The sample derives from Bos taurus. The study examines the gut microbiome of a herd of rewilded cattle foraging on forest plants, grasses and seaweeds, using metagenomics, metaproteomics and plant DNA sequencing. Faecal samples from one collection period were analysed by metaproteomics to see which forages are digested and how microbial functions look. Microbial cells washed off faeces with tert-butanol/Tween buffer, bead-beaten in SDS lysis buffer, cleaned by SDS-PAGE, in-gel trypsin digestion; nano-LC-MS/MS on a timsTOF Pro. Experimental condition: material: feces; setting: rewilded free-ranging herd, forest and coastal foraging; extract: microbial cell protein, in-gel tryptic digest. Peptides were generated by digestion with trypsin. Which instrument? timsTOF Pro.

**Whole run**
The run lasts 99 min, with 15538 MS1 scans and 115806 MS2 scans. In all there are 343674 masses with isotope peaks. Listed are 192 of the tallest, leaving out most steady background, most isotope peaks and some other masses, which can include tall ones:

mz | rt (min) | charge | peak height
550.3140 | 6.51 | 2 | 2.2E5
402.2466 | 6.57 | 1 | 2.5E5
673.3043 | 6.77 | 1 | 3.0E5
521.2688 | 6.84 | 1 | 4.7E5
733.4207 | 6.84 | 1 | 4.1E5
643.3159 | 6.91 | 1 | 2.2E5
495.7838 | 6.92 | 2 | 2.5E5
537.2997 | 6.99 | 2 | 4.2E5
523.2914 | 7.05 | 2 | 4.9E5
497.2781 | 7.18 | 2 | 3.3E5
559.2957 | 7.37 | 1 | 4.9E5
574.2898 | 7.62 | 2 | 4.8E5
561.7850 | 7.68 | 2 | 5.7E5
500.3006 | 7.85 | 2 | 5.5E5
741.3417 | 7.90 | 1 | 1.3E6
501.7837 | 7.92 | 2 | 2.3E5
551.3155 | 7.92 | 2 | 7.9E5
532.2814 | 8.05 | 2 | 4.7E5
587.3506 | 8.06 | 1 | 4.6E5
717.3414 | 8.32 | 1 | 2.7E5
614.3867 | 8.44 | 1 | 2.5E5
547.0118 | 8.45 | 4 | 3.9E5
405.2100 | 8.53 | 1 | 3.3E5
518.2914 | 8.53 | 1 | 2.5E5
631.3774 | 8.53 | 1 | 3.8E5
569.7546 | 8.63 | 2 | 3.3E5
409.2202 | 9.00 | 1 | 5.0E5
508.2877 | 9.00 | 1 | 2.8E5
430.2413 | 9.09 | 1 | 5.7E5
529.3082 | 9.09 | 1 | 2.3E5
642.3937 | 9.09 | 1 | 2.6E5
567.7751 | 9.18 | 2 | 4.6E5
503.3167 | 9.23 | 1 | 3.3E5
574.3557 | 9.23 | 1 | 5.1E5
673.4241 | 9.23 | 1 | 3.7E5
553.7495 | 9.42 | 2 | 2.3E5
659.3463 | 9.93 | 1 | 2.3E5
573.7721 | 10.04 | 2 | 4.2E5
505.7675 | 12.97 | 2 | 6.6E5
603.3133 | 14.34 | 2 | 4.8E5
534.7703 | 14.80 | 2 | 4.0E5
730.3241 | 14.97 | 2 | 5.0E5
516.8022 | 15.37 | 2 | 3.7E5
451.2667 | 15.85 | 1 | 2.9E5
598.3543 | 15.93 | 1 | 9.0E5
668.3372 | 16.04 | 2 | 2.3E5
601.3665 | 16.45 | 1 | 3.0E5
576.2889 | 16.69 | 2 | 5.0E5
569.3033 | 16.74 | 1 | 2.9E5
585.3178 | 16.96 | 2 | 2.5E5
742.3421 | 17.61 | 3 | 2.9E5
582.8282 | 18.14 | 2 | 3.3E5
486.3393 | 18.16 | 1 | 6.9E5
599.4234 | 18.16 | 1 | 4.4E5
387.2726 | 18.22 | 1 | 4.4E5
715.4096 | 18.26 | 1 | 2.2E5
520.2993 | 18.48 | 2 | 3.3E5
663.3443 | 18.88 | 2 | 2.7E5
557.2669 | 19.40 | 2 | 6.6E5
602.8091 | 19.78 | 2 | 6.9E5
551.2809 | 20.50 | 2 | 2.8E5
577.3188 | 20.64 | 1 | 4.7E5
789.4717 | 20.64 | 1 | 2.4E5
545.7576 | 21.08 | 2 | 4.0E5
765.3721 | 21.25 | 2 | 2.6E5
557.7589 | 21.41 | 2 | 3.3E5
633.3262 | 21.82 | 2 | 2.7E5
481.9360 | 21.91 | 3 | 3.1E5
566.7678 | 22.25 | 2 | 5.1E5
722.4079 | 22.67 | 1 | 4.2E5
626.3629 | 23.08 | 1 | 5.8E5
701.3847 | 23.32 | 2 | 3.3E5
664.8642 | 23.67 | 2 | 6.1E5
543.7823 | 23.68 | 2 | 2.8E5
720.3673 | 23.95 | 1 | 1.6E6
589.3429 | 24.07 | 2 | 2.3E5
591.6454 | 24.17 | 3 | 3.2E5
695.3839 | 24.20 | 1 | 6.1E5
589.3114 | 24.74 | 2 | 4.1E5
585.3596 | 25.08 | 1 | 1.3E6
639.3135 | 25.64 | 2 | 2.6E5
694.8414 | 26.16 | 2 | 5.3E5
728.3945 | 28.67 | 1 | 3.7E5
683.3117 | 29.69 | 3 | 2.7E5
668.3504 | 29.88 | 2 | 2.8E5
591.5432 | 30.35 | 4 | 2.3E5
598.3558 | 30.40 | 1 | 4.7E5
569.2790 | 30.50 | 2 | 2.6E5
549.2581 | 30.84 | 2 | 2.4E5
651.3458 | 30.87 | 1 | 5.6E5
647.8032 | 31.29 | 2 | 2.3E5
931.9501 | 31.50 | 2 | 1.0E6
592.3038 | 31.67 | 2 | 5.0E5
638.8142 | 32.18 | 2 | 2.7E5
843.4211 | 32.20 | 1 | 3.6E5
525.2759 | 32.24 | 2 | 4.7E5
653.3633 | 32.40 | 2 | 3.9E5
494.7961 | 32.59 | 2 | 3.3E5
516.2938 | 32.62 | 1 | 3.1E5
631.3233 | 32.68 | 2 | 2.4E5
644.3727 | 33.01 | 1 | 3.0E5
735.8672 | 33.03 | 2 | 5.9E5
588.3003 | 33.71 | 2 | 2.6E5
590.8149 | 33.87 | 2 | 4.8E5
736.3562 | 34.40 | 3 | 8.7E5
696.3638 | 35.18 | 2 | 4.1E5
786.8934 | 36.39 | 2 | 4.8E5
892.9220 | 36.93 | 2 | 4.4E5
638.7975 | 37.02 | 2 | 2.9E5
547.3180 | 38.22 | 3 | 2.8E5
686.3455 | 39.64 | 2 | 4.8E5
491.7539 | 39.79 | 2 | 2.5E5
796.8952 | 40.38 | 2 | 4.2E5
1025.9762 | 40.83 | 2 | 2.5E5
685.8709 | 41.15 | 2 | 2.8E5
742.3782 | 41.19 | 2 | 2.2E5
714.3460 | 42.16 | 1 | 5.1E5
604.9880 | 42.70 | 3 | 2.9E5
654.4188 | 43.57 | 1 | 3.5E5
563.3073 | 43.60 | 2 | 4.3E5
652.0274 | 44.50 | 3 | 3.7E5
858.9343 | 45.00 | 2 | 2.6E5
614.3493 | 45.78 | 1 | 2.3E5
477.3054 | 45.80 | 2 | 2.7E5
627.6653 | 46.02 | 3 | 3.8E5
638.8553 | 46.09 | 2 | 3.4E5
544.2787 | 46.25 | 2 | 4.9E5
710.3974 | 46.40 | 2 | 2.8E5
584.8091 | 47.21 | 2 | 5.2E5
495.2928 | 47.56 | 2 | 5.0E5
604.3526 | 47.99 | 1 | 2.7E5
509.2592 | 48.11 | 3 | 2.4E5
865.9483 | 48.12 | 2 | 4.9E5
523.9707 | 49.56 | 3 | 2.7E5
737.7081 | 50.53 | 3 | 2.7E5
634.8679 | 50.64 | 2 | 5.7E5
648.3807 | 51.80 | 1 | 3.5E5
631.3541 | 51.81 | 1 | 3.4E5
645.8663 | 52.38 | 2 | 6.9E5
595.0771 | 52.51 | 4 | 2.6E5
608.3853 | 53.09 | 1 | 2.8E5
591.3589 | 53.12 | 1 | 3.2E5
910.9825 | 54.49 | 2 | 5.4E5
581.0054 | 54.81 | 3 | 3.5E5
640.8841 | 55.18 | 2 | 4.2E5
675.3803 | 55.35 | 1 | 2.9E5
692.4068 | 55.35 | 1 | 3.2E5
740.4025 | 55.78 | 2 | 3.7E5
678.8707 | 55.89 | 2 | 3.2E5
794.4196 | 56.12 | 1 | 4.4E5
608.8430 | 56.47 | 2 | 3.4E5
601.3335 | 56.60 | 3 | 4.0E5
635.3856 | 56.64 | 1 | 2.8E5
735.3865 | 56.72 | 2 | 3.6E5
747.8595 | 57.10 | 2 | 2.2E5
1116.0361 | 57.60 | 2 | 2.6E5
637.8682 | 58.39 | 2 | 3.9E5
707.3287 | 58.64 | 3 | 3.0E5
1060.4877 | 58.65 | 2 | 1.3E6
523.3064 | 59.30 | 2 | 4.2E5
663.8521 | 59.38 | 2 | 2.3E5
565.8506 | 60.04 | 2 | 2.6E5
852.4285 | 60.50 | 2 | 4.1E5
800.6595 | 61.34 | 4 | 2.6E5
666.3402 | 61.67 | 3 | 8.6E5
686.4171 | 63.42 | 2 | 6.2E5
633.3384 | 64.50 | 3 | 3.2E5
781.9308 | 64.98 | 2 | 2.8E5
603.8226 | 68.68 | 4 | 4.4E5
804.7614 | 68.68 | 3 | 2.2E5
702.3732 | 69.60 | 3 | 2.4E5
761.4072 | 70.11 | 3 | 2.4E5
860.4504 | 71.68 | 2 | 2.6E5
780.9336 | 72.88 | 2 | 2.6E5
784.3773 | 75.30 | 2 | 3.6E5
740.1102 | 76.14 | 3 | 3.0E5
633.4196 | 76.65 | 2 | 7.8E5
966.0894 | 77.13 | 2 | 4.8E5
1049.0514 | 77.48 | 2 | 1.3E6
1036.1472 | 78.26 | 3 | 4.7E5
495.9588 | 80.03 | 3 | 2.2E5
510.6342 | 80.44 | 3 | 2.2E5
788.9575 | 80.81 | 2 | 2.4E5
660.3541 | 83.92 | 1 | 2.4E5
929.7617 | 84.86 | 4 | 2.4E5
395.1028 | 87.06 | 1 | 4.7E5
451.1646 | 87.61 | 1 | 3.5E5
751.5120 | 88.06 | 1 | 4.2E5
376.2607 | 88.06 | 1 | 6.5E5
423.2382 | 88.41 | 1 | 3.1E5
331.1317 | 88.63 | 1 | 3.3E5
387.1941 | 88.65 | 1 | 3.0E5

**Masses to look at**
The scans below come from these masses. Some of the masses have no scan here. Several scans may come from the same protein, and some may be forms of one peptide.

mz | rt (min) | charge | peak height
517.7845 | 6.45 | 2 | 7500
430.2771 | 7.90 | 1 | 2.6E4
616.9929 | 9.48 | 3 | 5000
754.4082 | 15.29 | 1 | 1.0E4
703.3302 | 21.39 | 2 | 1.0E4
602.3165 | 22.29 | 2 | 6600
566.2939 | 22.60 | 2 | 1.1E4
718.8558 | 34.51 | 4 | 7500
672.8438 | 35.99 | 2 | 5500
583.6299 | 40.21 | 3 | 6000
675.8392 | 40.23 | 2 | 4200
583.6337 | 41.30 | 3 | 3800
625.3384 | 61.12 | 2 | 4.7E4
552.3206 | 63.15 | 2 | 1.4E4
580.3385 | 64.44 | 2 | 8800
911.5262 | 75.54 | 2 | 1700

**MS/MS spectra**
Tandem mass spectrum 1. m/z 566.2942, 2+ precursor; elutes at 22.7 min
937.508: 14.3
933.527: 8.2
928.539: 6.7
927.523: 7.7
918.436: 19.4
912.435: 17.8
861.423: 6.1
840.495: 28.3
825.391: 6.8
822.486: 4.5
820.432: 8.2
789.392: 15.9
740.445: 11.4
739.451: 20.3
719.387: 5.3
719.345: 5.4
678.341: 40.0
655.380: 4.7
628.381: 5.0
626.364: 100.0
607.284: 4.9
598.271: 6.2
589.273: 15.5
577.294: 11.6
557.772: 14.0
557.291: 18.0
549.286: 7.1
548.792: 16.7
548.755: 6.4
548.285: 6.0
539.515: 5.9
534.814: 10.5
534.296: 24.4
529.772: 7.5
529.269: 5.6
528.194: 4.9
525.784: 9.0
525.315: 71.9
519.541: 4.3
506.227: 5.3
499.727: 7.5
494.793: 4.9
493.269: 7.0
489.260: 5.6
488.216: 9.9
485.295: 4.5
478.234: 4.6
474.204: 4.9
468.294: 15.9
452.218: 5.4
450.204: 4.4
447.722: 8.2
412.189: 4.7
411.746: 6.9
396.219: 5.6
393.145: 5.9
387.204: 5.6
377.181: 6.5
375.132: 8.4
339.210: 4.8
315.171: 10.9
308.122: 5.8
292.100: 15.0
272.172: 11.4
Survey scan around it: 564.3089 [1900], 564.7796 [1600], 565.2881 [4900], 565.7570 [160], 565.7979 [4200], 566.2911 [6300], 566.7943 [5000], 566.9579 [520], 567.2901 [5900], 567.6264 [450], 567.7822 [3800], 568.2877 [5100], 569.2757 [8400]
Peptide call: [+57.0215]-M[+15.9949]STITGPVPR
Conf.: 85%
Also possible: nothing close
Source protein: Fibrinogen alpha chain (FGA, P02672)
Fragment assignments: 272.172: y2; 468.294: y4; 525.315: y5; 626.364: y6; 739.451: y7; 840.495: y8; 927.523: y9; 292.100: b2; 393.145: b3; 506.227: b4; 822.486: y8-H2O; 411.746: y8-H2O^2+; 375.132: b3-H2O; 488.216: b4-H2O; 478.234: a4; 534.296: p-CH4SO^2+; 557.291: p-H2O^2+

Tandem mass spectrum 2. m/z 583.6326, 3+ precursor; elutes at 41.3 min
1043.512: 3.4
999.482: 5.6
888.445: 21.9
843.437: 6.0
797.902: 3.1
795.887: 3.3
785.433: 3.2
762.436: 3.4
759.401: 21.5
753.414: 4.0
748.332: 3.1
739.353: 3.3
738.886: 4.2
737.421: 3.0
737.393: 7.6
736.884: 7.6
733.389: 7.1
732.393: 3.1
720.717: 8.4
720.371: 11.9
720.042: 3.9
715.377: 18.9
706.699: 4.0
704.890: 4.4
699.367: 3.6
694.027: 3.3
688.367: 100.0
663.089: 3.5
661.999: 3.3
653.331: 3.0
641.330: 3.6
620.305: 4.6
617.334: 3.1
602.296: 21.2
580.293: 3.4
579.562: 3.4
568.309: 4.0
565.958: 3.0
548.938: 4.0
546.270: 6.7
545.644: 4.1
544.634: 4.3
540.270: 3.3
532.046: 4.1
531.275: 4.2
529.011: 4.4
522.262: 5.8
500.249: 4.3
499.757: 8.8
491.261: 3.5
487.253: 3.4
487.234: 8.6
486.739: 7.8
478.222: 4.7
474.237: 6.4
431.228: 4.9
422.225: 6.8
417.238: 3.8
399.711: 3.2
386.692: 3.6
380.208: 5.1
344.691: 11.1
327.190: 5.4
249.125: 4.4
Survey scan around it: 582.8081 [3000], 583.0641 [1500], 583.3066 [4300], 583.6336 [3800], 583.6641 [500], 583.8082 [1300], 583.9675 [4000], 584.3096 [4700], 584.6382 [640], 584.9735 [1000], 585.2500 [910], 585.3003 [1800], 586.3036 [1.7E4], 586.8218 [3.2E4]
Peptide call: EFKSQLQEAPLEW[+15.9949]K
Conf.: 70%
Also possible: nothing close
Source protein: Fibrinogen alpha chain (FGA, P02672), if the peptide is right
Fragment assignments: 478.222: y3; 688.367: y5; 344.691: y5^2+; 759.401: y6; 380.208: y6^2+; 888.445: y7; 736.884: y12^2+; 620.305: b5; 733.389: b6; 431.228: b7^2+; 531.275: b9^2+; 999.482: y8-NH3; 499.757: y8-H2O^2+; 500.249: y8-NH3^2+; 474.237: b4-H2O; 602.296: b5-H2O; 715.377: b6-H2O; 843.437: b7-H2O; 422.225: b7-H2O^2+; 486.739: b8-H2O^2+; 487.234: b8-NH3^2+; 1043.512: b9-H2O; 522.262: b9-H2O^2+; 249.125: a2; 491.261: int FKSQ; 737.393: y12^2+ 13C

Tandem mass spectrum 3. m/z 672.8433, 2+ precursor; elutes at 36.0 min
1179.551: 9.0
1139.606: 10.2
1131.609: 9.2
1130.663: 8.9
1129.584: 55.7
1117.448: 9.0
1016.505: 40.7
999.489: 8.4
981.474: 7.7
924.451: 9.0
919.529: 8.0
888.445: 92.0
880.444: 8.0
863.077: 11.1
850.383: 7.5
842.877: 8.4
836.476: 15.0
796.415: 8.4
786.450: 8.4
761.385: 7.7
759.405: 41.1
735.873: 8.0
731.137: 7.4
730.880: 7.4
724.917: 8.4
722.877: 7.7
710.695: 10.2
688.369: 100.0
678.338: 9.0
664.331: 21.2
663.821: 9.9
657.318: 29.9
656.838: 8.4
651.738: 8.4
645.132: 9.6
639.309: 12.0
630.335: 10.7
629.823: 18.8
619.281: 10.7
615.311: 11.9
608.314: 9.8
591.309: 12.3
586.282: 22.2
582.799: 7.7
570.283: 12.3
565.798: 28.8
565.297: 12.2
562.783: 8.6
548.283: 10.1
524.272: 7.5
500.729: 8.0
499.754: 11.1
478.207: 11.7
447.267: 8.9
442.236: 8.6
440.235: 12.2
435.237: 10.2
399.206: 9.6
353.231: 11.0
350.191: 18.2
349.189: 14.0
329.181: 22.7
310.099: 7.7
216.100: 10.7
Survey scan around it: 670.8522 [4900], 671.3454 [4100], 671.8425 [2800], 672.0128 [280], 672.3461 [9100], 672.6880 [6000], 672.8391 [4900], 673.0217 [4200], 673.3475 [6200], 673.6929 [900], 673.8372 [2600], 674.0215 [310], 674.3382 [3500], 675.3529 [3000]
Peptide call: SQLQEAPLEW[+15.9949]K
Conf.: 75%
Also possible: nothing close
Source protein: Fibrinogen alpha chain (FGA, P02672), if the peptide is right
Fragment assignments: 349.189: y2; 591.309: y4; 688.369: y5; 759.405: y6; 888.445: y7; 1016.505: y8; 1129.584: y9; 565.297: y9^2+; 216.100: b2; 329.181: b3; 586.282: b5; 657.318: b6; 999.489: y8-NH3; 499.754: y8-H2O^2+; 639.309: b6-H2O; 664.331: p-NH3^2+

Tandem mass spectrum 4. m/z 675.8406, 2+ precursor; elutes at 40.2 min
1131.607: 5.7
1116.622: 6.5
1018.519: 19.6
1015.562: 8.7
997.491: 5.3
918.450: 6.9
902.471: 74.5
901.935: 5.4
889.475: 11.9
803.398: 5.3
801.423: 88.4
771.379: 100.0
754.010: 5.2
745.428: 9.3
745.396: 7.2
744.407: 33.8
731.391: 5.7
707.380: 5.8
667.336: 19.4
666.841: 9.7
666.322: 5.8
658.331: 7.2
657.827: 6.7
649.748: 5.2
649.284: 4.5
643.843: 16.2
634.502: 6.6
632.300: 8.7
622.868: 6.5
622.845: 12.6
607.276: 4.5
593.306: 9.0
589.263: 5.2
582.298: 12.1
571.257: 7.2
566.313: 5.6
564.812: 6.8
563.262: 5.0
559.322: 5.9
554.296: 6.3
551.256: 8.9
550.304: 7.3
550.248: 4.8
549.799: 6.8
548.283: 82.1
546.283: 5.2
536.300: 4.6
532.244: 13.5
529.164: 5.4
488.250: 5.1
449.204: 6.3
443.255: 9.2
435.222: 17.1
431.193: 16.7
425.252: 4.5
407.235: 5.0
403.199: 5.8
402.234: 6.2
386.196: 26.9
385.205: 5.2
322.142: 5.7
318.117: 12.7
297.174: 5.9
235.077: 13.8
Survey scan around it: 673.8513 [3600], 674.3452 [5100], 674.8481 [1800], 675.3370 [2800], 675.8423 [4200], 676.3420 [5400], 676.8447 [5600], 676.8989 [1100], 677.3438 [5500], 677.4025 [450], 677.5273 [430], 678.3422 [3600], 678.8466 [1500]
Peptide call: M[+15.9949]STITGPVPREF
Conf.: 99%
Also possible: nothing close
Source protein: Fibrinogen alpha chain (FGA, P02672)
Fragment assignments: 548.283: y4; 744.407: y6; 801.423: y7; 902.471: y8; 1015.562: y9; 1116.622: y10; 235.077: b2; 449.204: b4; 550.248: b5; 607.276: b6; 803.398: b8; 593.306: b11^2+; 549.799: y10-H2O^2+; 318.117: b3-H2O; 431.193: b4-H2O; 532.244: b5-H2O; 589.263: b6-H2O; 643.843: p-CH4SO^2+; 666.841: p-H2O^2+; 667.336: p-NH3^2+; 550.304: y10-H2O^2+ 13C

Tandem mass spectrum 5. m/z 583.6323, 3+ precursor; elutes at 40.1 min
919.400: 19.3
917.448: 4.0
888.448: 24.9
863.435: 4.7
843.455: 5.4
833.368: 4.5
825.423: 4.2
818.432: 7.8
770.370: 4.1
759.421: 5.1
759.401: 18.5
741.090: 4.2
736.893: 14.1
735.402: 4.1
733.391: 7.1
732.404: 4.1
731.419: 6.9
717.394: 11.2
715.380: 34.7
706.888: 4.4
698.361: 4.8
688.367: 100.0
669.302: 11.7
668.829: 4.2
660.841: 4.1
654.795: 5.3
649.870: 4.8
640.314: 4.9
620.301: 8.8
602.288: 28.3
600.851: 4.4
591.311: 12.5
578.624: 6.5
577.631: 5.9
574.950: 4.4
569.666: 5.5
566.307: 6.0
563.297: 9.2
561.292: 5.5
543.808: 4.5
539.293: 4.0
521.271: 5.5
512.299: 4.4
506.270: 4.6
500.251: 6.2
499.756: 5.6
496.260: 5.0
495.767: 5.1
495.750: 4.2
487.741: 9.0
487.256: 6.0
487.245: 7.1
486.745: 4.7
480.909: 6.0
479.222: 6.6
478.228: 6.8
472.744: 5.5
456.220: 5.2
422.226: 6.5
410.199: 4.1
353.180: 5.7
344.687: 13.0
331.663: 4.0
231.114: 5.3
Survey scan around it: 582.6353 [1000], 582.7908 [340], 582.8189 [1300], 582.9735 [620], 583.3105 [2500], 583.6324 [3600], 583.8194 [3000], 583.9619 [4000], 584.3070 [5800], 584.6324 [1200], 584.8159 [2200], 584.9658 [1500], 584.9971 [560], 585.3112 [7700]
Peptide call: EFKSQLQEAPLEW[+15.9949]K
Conf.: 75%
Also possible: nothing close
Source protein: Fibrinogen alpha chain (FGA, P02672), if the peptide is right
Fragment assignments: 478.228: y3; 591.311: y4; 688.367: y5; 344.687: y5^2+; 759.401: y6; 888.448: y7; 736.893: y12^2+; 620.301: b5; 733.391: b6; 495.750: b8^2+; 499.756: y8-H2O^2+; 500.251: y8-NH3^2+; 602.288: b5-H2O; 715.380: b6-H2O; 422.226: b7-H2O^2+; 486.745: b8-H2O^2+; 487.245: b8-NH3^2+; 577.631: p-H2O^3+

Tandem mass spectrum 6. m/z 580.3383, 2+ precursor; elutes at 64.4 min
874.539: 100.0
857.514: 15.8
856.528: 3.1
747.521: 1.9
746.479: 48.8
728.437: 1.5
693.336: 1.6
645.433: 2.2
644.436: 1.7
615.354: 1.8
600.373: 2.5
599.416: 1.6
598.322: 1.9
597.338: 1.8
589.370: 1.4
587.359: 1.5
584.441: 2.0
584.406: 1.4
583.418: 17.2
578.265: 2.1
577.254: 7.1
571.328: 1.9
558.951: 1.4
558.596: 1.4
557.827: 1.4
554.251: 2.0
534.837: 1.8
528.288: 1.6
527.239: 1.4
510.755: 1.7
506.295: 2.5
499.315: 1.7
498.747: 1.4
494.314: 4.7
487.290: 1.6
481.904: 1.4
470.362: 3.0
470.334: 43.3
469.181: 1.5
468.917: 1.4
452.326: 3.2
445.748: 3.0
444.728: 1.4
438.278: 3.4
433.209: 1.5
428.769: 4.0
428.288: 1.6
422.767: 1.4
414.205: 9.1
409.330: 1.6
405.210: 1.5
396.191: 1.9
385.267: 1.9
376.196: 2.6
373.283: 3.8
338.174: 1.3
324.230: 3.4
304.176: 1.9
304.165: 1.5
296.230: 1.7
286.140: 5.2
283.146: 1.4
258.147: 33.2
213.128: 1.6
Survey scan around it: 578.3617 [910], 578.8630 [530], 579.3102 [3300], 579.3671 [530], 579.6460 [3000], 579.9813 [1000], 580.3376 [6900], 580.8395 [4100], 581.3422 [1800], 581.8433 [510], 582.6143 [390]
Peptide call: [+57.0215]-DIQYLPLIK
Conf.: 80%
Also possible: D[+57.0215]IQYLPLIK (prob. 5%)
Source protein: Fibrinogen alpha chain (FGA, P02672)
Fragment assignments, taking the likeliest candidate: 373.283: y3; 470.334: y4; 583.418: y5; 746.479: y6; 874.539: y7; 494.314: y8^2+; 286.140: b2; 414.205: b3; 577.254: b4; 452.326: y4-H2O; 857.514: y7-NH3; 396.191: b3-H2O; 258.147: a2; 571.328: p-H2O^2+; 324.230: int LPL; 405.210: int IQY; 487.290: int YLPL

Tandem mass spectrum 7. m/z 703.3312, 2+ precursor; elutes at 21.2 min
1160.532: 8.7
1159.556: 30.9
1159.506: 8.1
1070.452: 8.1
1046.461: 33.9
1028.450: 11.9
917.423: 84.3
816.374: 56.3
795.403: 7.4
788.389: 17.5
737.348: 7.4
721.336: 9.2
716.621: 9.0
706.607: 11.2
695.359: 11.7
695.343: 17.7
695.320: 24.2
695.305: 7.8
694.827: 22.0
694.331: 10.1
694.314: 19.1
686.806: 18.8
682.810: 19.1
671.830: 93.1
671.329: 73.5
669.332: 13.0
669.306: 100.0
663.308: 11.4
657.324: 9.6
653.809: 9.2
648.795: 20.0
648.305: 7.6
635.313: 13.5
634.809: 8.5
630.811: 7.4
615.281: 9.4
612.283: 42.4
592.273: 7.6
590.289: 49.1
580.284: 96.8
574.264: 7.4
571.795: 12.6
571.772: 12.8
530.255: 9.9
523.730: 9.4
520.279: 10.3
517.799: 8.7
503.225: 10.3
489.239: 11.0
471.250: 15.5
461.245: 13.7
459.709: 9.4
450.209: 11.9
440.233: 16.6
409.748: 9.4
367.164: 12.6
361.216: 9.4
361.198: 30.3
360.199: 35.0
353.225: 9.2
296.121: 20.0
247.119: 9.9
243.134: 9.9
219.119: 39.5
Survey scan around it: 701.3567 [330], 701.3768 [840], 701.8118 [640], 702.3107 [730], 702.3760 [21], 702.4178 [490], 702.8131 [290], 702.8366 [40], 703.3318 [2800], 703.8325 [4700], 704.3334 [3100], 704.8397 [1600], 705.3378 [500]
Peptide call: M[+15.9949]VLETFGGDGHAR
Conf.: 99%
Also possible: nothing close
Source protein: Fibrinogen alpha chain (FGA, P02672)
Fragment assignments: 440.233: y4; 612.283: y6; 669.306: y7; 816.374: y8; 917.423: y9; 1046.461: y10; 523.730: y10^2+; 1159.556: y11; 580.284: y11^2+; 360.199: b3; 489.239: b4; 590.289: b5; 737.348: b6; 450.209: y9-H2O^2+; 1028.450: y10-H2O; 571.772: y11-NH3^2+; 219.119: a2; 461.245: a4; 671.329: p-CH4SO^2+; 694.331: p-H2O^2+; 694.827: p-NH3^2+; 243.134: int LE; 671.830: p-CH4SO^2+ 13C

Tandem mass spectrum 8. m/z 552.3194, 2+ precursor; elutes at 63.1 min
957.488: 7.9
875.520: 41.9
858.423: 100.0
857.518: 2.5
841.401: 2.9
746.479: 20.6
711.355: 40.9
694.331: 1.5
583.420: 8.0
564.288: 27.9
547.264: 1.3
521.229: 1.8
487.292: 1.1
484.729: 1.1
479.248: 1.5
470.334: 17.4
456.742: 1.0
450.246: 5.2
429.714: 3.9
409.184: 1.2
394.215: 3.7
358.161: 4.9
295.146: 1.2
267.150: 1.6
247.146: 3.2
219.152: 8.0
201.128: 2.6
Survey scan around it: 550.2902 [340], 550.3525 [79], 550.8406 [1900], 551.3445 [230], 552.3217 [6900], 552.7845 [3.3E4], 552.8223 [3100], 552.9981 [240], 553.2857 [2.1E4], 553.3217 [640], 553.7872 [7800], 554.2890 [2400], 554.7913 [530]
Peptide call: DIQ[+0.9840]YLPLIK
Conf.: 99%
Also possible: nothing close
Source protein: Fibrinogen alpha chain (FGA, P02672)
Fragment assignments: 470.334: y4; 583.420: y5; 746.479: y6; 875.520: y7; 358.161: b3; 521.229: b4; 487.292: int YLPL

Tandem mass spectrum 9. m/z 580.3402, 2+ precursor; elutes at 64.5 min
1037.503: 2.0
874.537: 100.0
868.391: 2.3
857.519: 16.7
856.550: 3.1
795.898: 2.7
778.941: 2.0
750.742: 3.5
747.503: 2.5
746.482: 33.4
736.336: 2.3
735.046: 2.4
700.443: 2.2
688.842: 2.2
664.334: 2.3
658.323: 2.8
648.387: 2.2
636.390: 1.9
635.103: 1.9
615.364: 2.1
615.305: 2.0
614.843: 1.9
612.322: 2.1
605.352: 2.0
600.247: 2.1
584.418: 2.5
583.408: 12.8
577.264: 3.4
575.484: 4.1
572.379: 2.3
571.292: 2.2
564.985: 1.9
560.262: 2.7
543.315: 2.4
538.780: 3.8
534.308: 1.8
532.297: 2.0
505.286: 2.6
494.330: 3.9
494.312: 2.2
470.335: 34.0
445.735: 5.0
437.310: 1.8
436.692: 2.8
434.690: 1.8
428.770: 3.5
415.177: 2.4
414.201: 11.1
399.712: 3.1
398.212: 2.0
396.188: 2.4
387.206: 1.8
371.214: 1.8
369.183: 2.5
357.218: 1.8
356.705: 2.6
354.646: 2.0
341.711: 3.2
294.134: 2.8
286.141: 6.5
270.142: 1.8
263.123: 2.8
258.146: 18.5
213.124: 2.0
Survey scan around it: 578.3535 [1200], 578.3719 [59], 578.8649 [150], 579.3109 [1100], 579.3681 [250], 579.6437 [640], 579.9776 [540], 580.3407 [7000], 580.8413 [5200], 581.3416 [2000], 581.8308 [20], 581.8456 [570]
Compared with scan 8, this peptide measures about 56.04 Da heavier. The peaks in common include scan 8's y4, y5 and y6. Shifted by that mass: that scan's b3 to 414.201, b4 to 577.264.
Peptide call: [+57.0215]-DIQYLPLIK
Conf.: 75%
Also possible: D[+57.0215]IQYLPLIK (prob. 10%)
Source protein: Fibrinogen alpha chain (FGA, P02672)
Fragment assignments, taking the likeliest candidate: 470.335: y4; 583.408: y5; 746.482: y6; 874.537: y7; 494.312: y8^2+; 286.141: b2; 414.201: b3; 577.264: b4; 857.519: y7-NH3; 396.188: b3-H2O; 258.146: a2; 437.310: int LPLI

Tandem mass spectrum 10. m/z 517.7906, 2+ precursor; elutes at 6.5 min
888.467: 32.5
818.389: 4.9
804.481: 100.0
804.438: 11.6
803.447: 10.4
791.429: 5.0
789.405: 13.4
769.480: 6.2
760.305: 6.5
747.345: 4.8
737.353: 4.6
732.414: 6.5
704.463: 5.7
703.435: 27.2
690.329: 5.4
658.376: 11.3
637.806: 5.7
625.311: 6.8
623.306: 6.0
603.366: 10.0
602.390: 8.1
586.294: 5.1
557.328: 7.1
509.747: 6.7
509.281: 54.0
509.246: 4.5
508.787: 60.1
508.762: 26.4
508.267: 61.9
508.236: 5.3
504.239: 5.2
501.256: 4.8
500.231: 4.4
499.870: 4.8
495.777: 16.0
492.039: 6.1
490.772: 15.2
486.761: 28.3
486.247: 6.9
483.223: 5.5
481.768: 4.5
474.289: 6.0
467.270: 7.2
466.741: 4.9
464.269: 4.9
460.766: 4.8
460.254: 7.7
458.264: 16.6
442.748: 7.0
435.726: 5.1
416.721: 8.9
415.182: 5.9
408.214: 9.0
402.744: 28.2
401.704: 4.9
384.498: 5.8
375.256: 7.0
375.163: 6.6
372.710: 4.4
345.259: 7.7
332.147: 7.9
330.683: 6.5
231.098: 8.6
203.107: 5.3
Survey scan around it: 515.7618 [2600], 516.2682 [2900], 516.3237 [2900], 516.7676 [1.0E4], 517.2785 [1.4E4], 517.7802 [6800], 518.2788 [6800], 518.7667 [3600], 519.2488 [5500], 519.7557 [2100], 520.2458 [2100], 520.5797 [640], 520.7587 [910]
Peptide call: TETTKEVVK
Conf.: 99%
Also possible: nothing close
Source protein: Fibrinogen alpha chain (FGA, P02672)
Fragment assignments: 474.289: y4; 602.390: y5; 703.435: y6; 804.481: y7; 402.744: y7^2+; 467.270: y8^2+; 231.098: b2; 332.147: b3; 690.329: b6; 789.405: b7; 888.467: b8; 458.264: y8-H2O^2+; 415.182: b4-H2O; 435.726: b8-H2O^2+; 508.787: p-H2O^2+; 509.281: p-NH3^2+

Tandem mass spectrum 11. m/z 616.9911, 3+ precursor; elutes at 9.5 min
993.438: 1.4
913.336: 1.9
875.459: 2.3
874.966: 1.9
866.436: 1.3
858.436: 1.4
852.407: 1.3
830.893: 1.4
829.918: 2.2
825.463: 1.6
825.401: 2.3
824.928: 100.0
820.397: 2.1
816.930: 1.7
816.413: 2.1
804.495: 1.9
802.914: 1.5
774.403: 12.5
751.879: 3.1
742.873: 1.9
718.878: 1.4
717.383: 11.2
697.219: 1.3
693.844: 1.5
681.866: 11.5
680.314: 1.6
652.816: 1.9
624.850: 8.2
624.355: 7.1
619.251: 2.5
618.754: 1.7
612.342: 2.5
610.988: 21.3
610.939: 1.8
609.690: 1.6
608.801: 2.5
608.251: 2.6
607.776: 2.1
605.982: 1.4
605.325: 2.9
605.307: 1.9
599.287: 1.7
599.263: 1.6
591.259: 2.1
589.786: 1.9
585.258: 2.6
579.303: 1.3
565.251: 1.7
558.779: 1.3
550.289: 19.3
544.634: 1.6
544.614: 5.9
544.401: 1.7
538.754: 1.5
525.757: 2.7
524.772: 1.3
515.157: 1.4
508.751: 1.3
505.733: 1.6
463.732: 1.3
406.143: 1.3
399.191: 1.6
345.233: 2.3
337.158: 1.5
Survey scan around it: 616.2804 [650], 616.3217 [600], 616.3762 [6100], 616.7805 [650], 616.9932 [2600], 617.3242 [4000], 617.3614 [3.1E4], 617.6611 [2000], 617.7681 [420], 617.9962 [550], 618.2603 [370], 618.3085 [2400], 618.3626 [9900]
Peptide call: TVTNADGRTETTKEVVK
Conf.: 90%
Also possible: nothing close
Source protein: Fibrinogen alpha chain (FGA, P02672)
Fragment assignments: 624.355: y11^2+; 681.866: y12^2+; 717.383: y13^2+; 774.403: y14^2+; 824.928: y15^2+; 550.289: y15^3+; 816.413: y15-NH3^2+; 399.191: b4-NH3; 585.258: b6-NH3; 610.988: p-H2O^3+

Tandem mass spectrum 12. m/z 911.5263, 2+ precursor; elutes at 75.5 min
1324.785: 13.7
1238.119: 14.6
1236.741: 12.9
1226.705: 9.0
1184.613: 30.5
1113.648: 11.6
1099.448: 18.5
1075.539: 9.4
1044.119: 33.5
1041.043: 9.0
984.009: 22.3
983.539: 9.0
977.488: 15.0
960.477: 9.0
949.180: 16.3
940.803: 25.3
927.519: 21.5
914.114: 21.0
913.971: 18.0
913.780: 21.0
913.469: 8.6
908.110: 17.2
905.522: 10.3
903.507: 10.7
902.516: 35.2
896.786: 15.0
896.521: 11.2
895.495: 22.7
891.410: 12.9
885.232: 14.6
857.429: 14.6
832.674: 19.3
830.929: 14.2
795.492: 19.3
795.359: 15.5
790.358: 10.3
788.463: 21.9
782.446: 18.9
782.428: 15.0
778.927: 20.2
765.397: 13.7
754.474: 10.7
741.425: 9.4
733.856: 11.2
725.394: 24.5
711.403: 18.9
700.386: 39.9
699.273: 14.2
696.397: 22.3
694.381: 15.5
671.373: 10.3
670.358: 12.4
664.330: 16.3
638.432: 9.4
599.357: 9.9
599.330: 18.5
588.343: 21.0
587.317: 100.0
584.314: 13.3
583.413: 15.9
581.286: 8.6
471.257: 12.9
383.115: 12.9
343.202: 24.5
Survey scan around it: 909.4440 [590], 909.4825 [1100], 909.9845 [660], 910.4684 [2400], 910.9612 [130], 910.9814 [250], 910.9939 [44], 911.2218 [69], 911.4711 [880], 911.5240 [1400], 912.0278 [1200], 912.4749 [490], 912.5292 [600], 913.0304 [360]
Peptide call: QLEQVIAINLLPSRDI
Conf.: 55%
Also possible: nothing close
Source protein: Fibrinogen alpha chain (FGA, P02672), if the peptide is right
Fragment assignments: 587.317: y5; 700.386: y6; 927.519: y8; 711.403: b6; 782.446: b7; 788.463: b14^2+; 581.286: b5-NH3; 694.381: b6-NH3; 343.202: a3; 902.516: p-H2O^2+

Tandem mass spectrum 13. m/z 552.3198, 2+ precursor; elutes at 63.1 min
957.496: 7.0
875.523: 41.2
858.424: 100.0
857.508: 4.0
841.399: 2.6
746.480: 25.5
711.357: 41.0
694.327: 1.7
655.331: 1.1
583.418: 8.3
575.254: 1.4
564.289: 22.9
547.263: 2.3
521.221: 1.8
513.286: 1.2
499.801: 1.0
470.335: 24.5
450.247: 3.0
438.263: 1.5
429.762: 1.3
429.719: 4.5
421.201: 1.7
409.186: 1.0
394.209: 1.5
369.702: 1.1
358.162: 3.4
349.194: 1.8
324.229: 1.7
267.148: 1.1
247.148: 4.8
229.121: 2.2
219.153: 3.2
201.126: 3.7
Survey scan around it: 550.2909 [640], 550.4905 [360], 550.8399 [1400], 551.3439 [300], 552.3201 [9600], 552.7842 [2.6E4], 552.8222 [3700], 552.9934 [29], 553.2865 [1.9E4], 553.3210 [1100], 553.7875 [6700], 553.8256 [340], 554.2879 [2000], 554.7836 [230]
The same precursor as scan 8 and at about the same time. The peaks in common include that scan's b3, b4, y4, y5, y6 and y7.
Peptide call: DIQ[+0.9840]YLPLIK
Conf.: 99%
Also possible: nothing close
Source protein: Fibrinogen alpha chain (FGA, P02672)
Fragment assignments: 470.335: y4; 583.418: y5; 746.480: y6; 875.523: y7; 438.263: y7^2+; 229.121: b2; 358.162: b3; 521.221: b4; 201.126: a2; 324.229: int LPL

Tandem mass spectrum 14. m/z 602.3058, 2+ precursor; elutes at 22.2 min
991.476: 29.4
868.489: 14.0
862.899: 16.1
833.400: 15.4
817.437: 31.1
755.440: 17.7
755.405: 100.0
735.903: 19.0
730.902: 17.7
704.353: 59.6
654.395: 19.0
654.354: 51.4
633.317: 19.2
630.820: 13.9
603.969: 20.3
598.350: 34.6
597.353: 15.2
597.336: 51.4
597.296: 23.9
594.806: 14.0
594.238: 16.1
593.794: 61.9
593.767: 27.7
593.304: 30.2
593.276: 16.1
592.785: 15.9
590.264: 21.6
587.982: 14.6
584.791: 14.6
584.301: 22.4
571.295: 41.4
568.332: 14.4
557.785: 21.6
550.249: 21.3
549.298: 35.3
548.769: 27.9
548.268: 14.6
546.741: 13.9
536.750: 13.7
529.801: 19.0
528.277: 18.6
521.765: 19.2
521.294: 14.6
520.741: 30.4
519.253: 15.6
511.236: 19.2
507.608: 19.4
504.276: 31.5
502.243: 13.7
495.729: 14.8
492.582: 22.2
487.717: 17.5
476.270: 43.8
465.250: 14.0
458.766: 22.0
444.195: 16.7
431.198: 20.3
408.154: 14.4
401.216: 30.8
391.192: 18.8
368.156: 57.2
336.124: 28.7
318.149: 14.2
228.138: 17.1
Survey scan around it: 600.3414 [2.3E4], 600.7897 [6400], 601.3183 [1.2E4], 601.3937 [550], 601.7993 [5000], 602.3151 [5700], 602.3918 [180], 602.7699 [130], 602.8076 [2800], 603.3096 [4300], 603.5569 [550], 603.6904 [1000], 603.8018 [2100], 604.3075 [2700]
Compared with scan 4, the neutral mass is about 147.07 Da lighter. The peaks in common include that scan's b5. Shifted by that mass: scan 4's y4 to 401.216 (y3 here), y6 to 597.336 (y5 here), y7 to 654.354 (y6 here), y8 to 755.405 (y7 here), y9 to 868.489 (y8 here).
Peptide call: M[+15.9949]STITGPVPRE
Conf.: 99%
Also possible: nothing close
Source protein: Fibrinogen alpha chain (FGA, P02672)
Fragment assignments: 401.216: y3; 597.336: y5; 654.354: y6; 755.405: y7; 868.489: y8; 336.124: b3; 550.249: b5; 476.270: y9-H2O^2+; 431.198: b4-H2O; 593.304: p-H2O^2+; 593.794: p-NH3^2+

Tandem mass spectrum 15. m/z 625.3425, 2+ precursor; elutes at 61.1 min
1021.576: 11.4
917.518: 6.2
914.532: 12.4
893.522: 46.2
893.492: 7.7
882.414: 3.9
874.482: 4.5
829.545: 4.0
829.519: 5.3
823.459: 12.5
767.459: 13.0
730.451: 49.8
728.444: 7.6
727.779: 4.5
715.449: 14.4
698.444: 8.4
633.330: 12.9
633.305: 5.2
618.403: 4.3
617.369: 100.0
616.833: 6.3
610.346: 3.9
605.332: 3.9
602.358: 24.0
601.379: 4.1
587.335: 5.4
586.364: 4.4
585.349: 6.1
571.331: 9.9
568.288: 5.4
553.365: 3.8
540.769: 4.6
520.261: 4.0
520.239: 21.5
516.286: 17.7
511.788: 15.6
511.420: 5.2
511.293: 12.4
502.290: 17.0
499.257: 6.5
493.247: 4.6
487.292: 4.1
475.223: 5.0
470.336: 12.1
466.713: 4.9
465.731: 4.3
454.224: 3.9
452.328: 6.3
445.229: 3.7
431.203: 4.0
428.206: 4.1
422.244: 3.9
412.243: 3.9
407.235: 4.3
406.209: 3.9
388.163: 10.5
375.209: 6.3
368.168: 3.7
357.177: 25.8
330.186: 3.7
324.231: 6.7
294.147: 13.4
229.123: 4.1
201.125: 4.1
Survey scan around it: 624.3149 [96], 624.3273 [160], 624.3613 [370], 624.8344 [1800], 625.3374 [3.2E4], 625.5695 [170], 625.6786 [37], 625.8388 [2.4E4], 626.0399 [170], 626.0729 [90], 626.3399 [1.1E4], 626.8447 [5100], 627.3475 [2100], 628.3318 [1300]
Compared with scan 13, this peptide measures about 146.05 Da heavier. The peaks in common include scan 13's b2. Moved by the same mass, divided by the ion's charge: that scan's y7 to 1021.576 (y8 here), y7^2+ to 511.293 (y8^2+ here).
Peptide call: DIQYLPLIKM[+15.9949]
Conf.: 90%
Also possible: nothing close
Source protein: Fibrinogen alpha chain (FGA, P02672)
Fragment assignments: 294.147: y2; 407.235: y3; 617.369: y5; 730.451: y6; 893.522: y7; 1021.576: y8; 511.293: y8^2+; 229.123: b2; 357.177: b3; 520.239: b4; 633.330: b5; 829.519: y7-CH4SO; 201.125: a2; 605.332: a5; 616.833: p-NH3^2+; 324.231: int LPL; 487.292: int YLPL

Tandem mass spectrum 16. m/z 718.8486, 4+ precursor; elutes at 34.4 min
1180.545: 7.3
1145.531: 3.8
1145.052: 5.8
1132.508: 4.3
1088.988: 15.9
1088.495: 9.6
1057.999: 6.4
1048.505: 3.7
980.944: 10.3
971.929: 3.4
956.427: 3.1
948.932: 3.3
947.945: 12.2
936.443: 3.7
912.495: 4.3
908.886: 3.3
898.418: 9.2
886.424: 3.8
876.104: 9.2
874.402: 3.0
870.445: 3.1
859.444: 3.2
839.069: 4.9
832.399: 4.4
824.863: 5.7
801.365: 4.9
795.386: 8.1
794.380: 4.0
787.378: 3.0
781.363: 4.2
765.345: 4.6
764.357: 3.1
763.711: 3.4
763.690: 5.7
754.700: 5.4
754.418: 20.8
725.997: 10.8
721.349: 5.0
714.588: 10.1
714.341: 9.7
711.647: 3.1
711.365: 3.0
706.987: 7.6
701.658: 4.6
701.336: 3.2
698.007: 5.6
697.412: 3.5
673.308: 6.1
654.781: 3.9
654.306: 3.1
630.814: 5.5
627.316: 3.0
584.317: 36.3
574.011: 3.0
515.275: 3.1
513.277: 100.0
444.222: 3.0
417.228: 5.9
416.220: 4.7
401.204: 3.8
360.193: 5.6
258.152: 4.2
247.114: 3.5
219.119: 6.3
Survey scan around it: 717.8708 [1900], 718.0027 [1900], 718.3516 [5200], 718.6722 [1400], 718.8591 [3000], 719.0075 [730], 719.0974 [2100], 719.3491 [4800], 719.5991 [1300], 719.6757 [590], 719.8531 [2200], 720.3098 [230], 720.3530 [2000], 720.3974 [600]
Peptide call: M[+15.9949]VLETFGGDGHARGDSVSQGTGLAPGSPR
Conf.: 90%
Also possible: nothing close
Source protein: Fibrinogen alpha chain (FGA, P02672)
Fragment assignments: 416.220: y4; 513.277: y5; 584.317: y6; 697.412: y7; 754.418: y8; 912.495: y10; 795.386: y25^3+; 876.104: y27^3+; 247.114: b2; 360.193: b3; 794.380: b7; 980.944: b19^2+; 654.306: b19^3+; 673.308: b20^3+; 706.987: b21^3+; 1088.495: b22^2+; 725.997: b22^3+; 1145.052: b23^2+; 763.690: b23^3+; 1180.545: b24^2+; 787.378: b24^3+; 971.929: b19-H2O^2+; 219.119: a2; 714.341: p-H2O^4+; 714.588: p-NH3^4+; 1088.988: b22^2+ 13C

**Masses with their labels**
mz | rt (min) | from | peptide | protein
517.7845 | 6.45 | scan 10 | TETTKEVVK | FGA
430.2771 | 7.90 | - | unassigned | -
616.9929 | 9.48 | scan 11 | TVTNADGRTETTKEVVK | FGA
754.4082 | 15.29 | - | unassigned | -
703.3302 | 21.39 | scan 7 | M[+15.9949]VLETFGGDGHAR | FGA
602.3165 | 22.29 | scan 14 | M[+15.9949]STITGPVPRE | FGA
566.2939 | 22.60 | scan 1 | [+57.0215]-M[+15.9949]STITGPVPR | FGA
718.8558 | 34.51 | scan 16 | M[+15.9949]VLETFGGDGHARGDSVSQGTGLAPGSPR | FGA
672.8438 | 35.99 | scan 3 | SQLQEAPLEW[+15.9949]K (uncertain) | FGA, if the peptide is right
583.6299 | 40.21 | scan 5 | EFKSQLQEAPLEW[+15.9949]K (uncertain) | FGA, if the peptide is right
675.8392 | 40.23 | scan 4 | M[+15.9949]STITGPVPREF | FGA
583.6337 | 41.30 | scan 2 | EFKSQLQEAPLEW[+15.9949]K (uncertain) | FGA, if the peptide is right
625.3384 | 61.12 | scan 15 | DIQYLPLIKM[+15.9949] | FGA
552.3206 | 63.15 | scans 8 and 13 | DIQ[+0.9840]YLPLIK | FGA
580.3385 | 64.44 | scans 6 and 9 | [+57.0215]-DIQYLPLIK (site uncertain) | FGA
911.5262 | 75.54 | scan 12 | QLEQVIAINLLPSRDI (uncertain) | FGA, if the peptide is right

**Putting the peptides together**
- Scans 1, 4, 6, 7, 8, 9, 10, 11, 13, 14, 15 and 16: 9 peptides of Fibrinogen alpha chain (FGA, P02672). These scans cover residues 220-240, 262-290 and 462-478 of its 615 residues. Scans 2, 3, 5 and 12 may belong here too.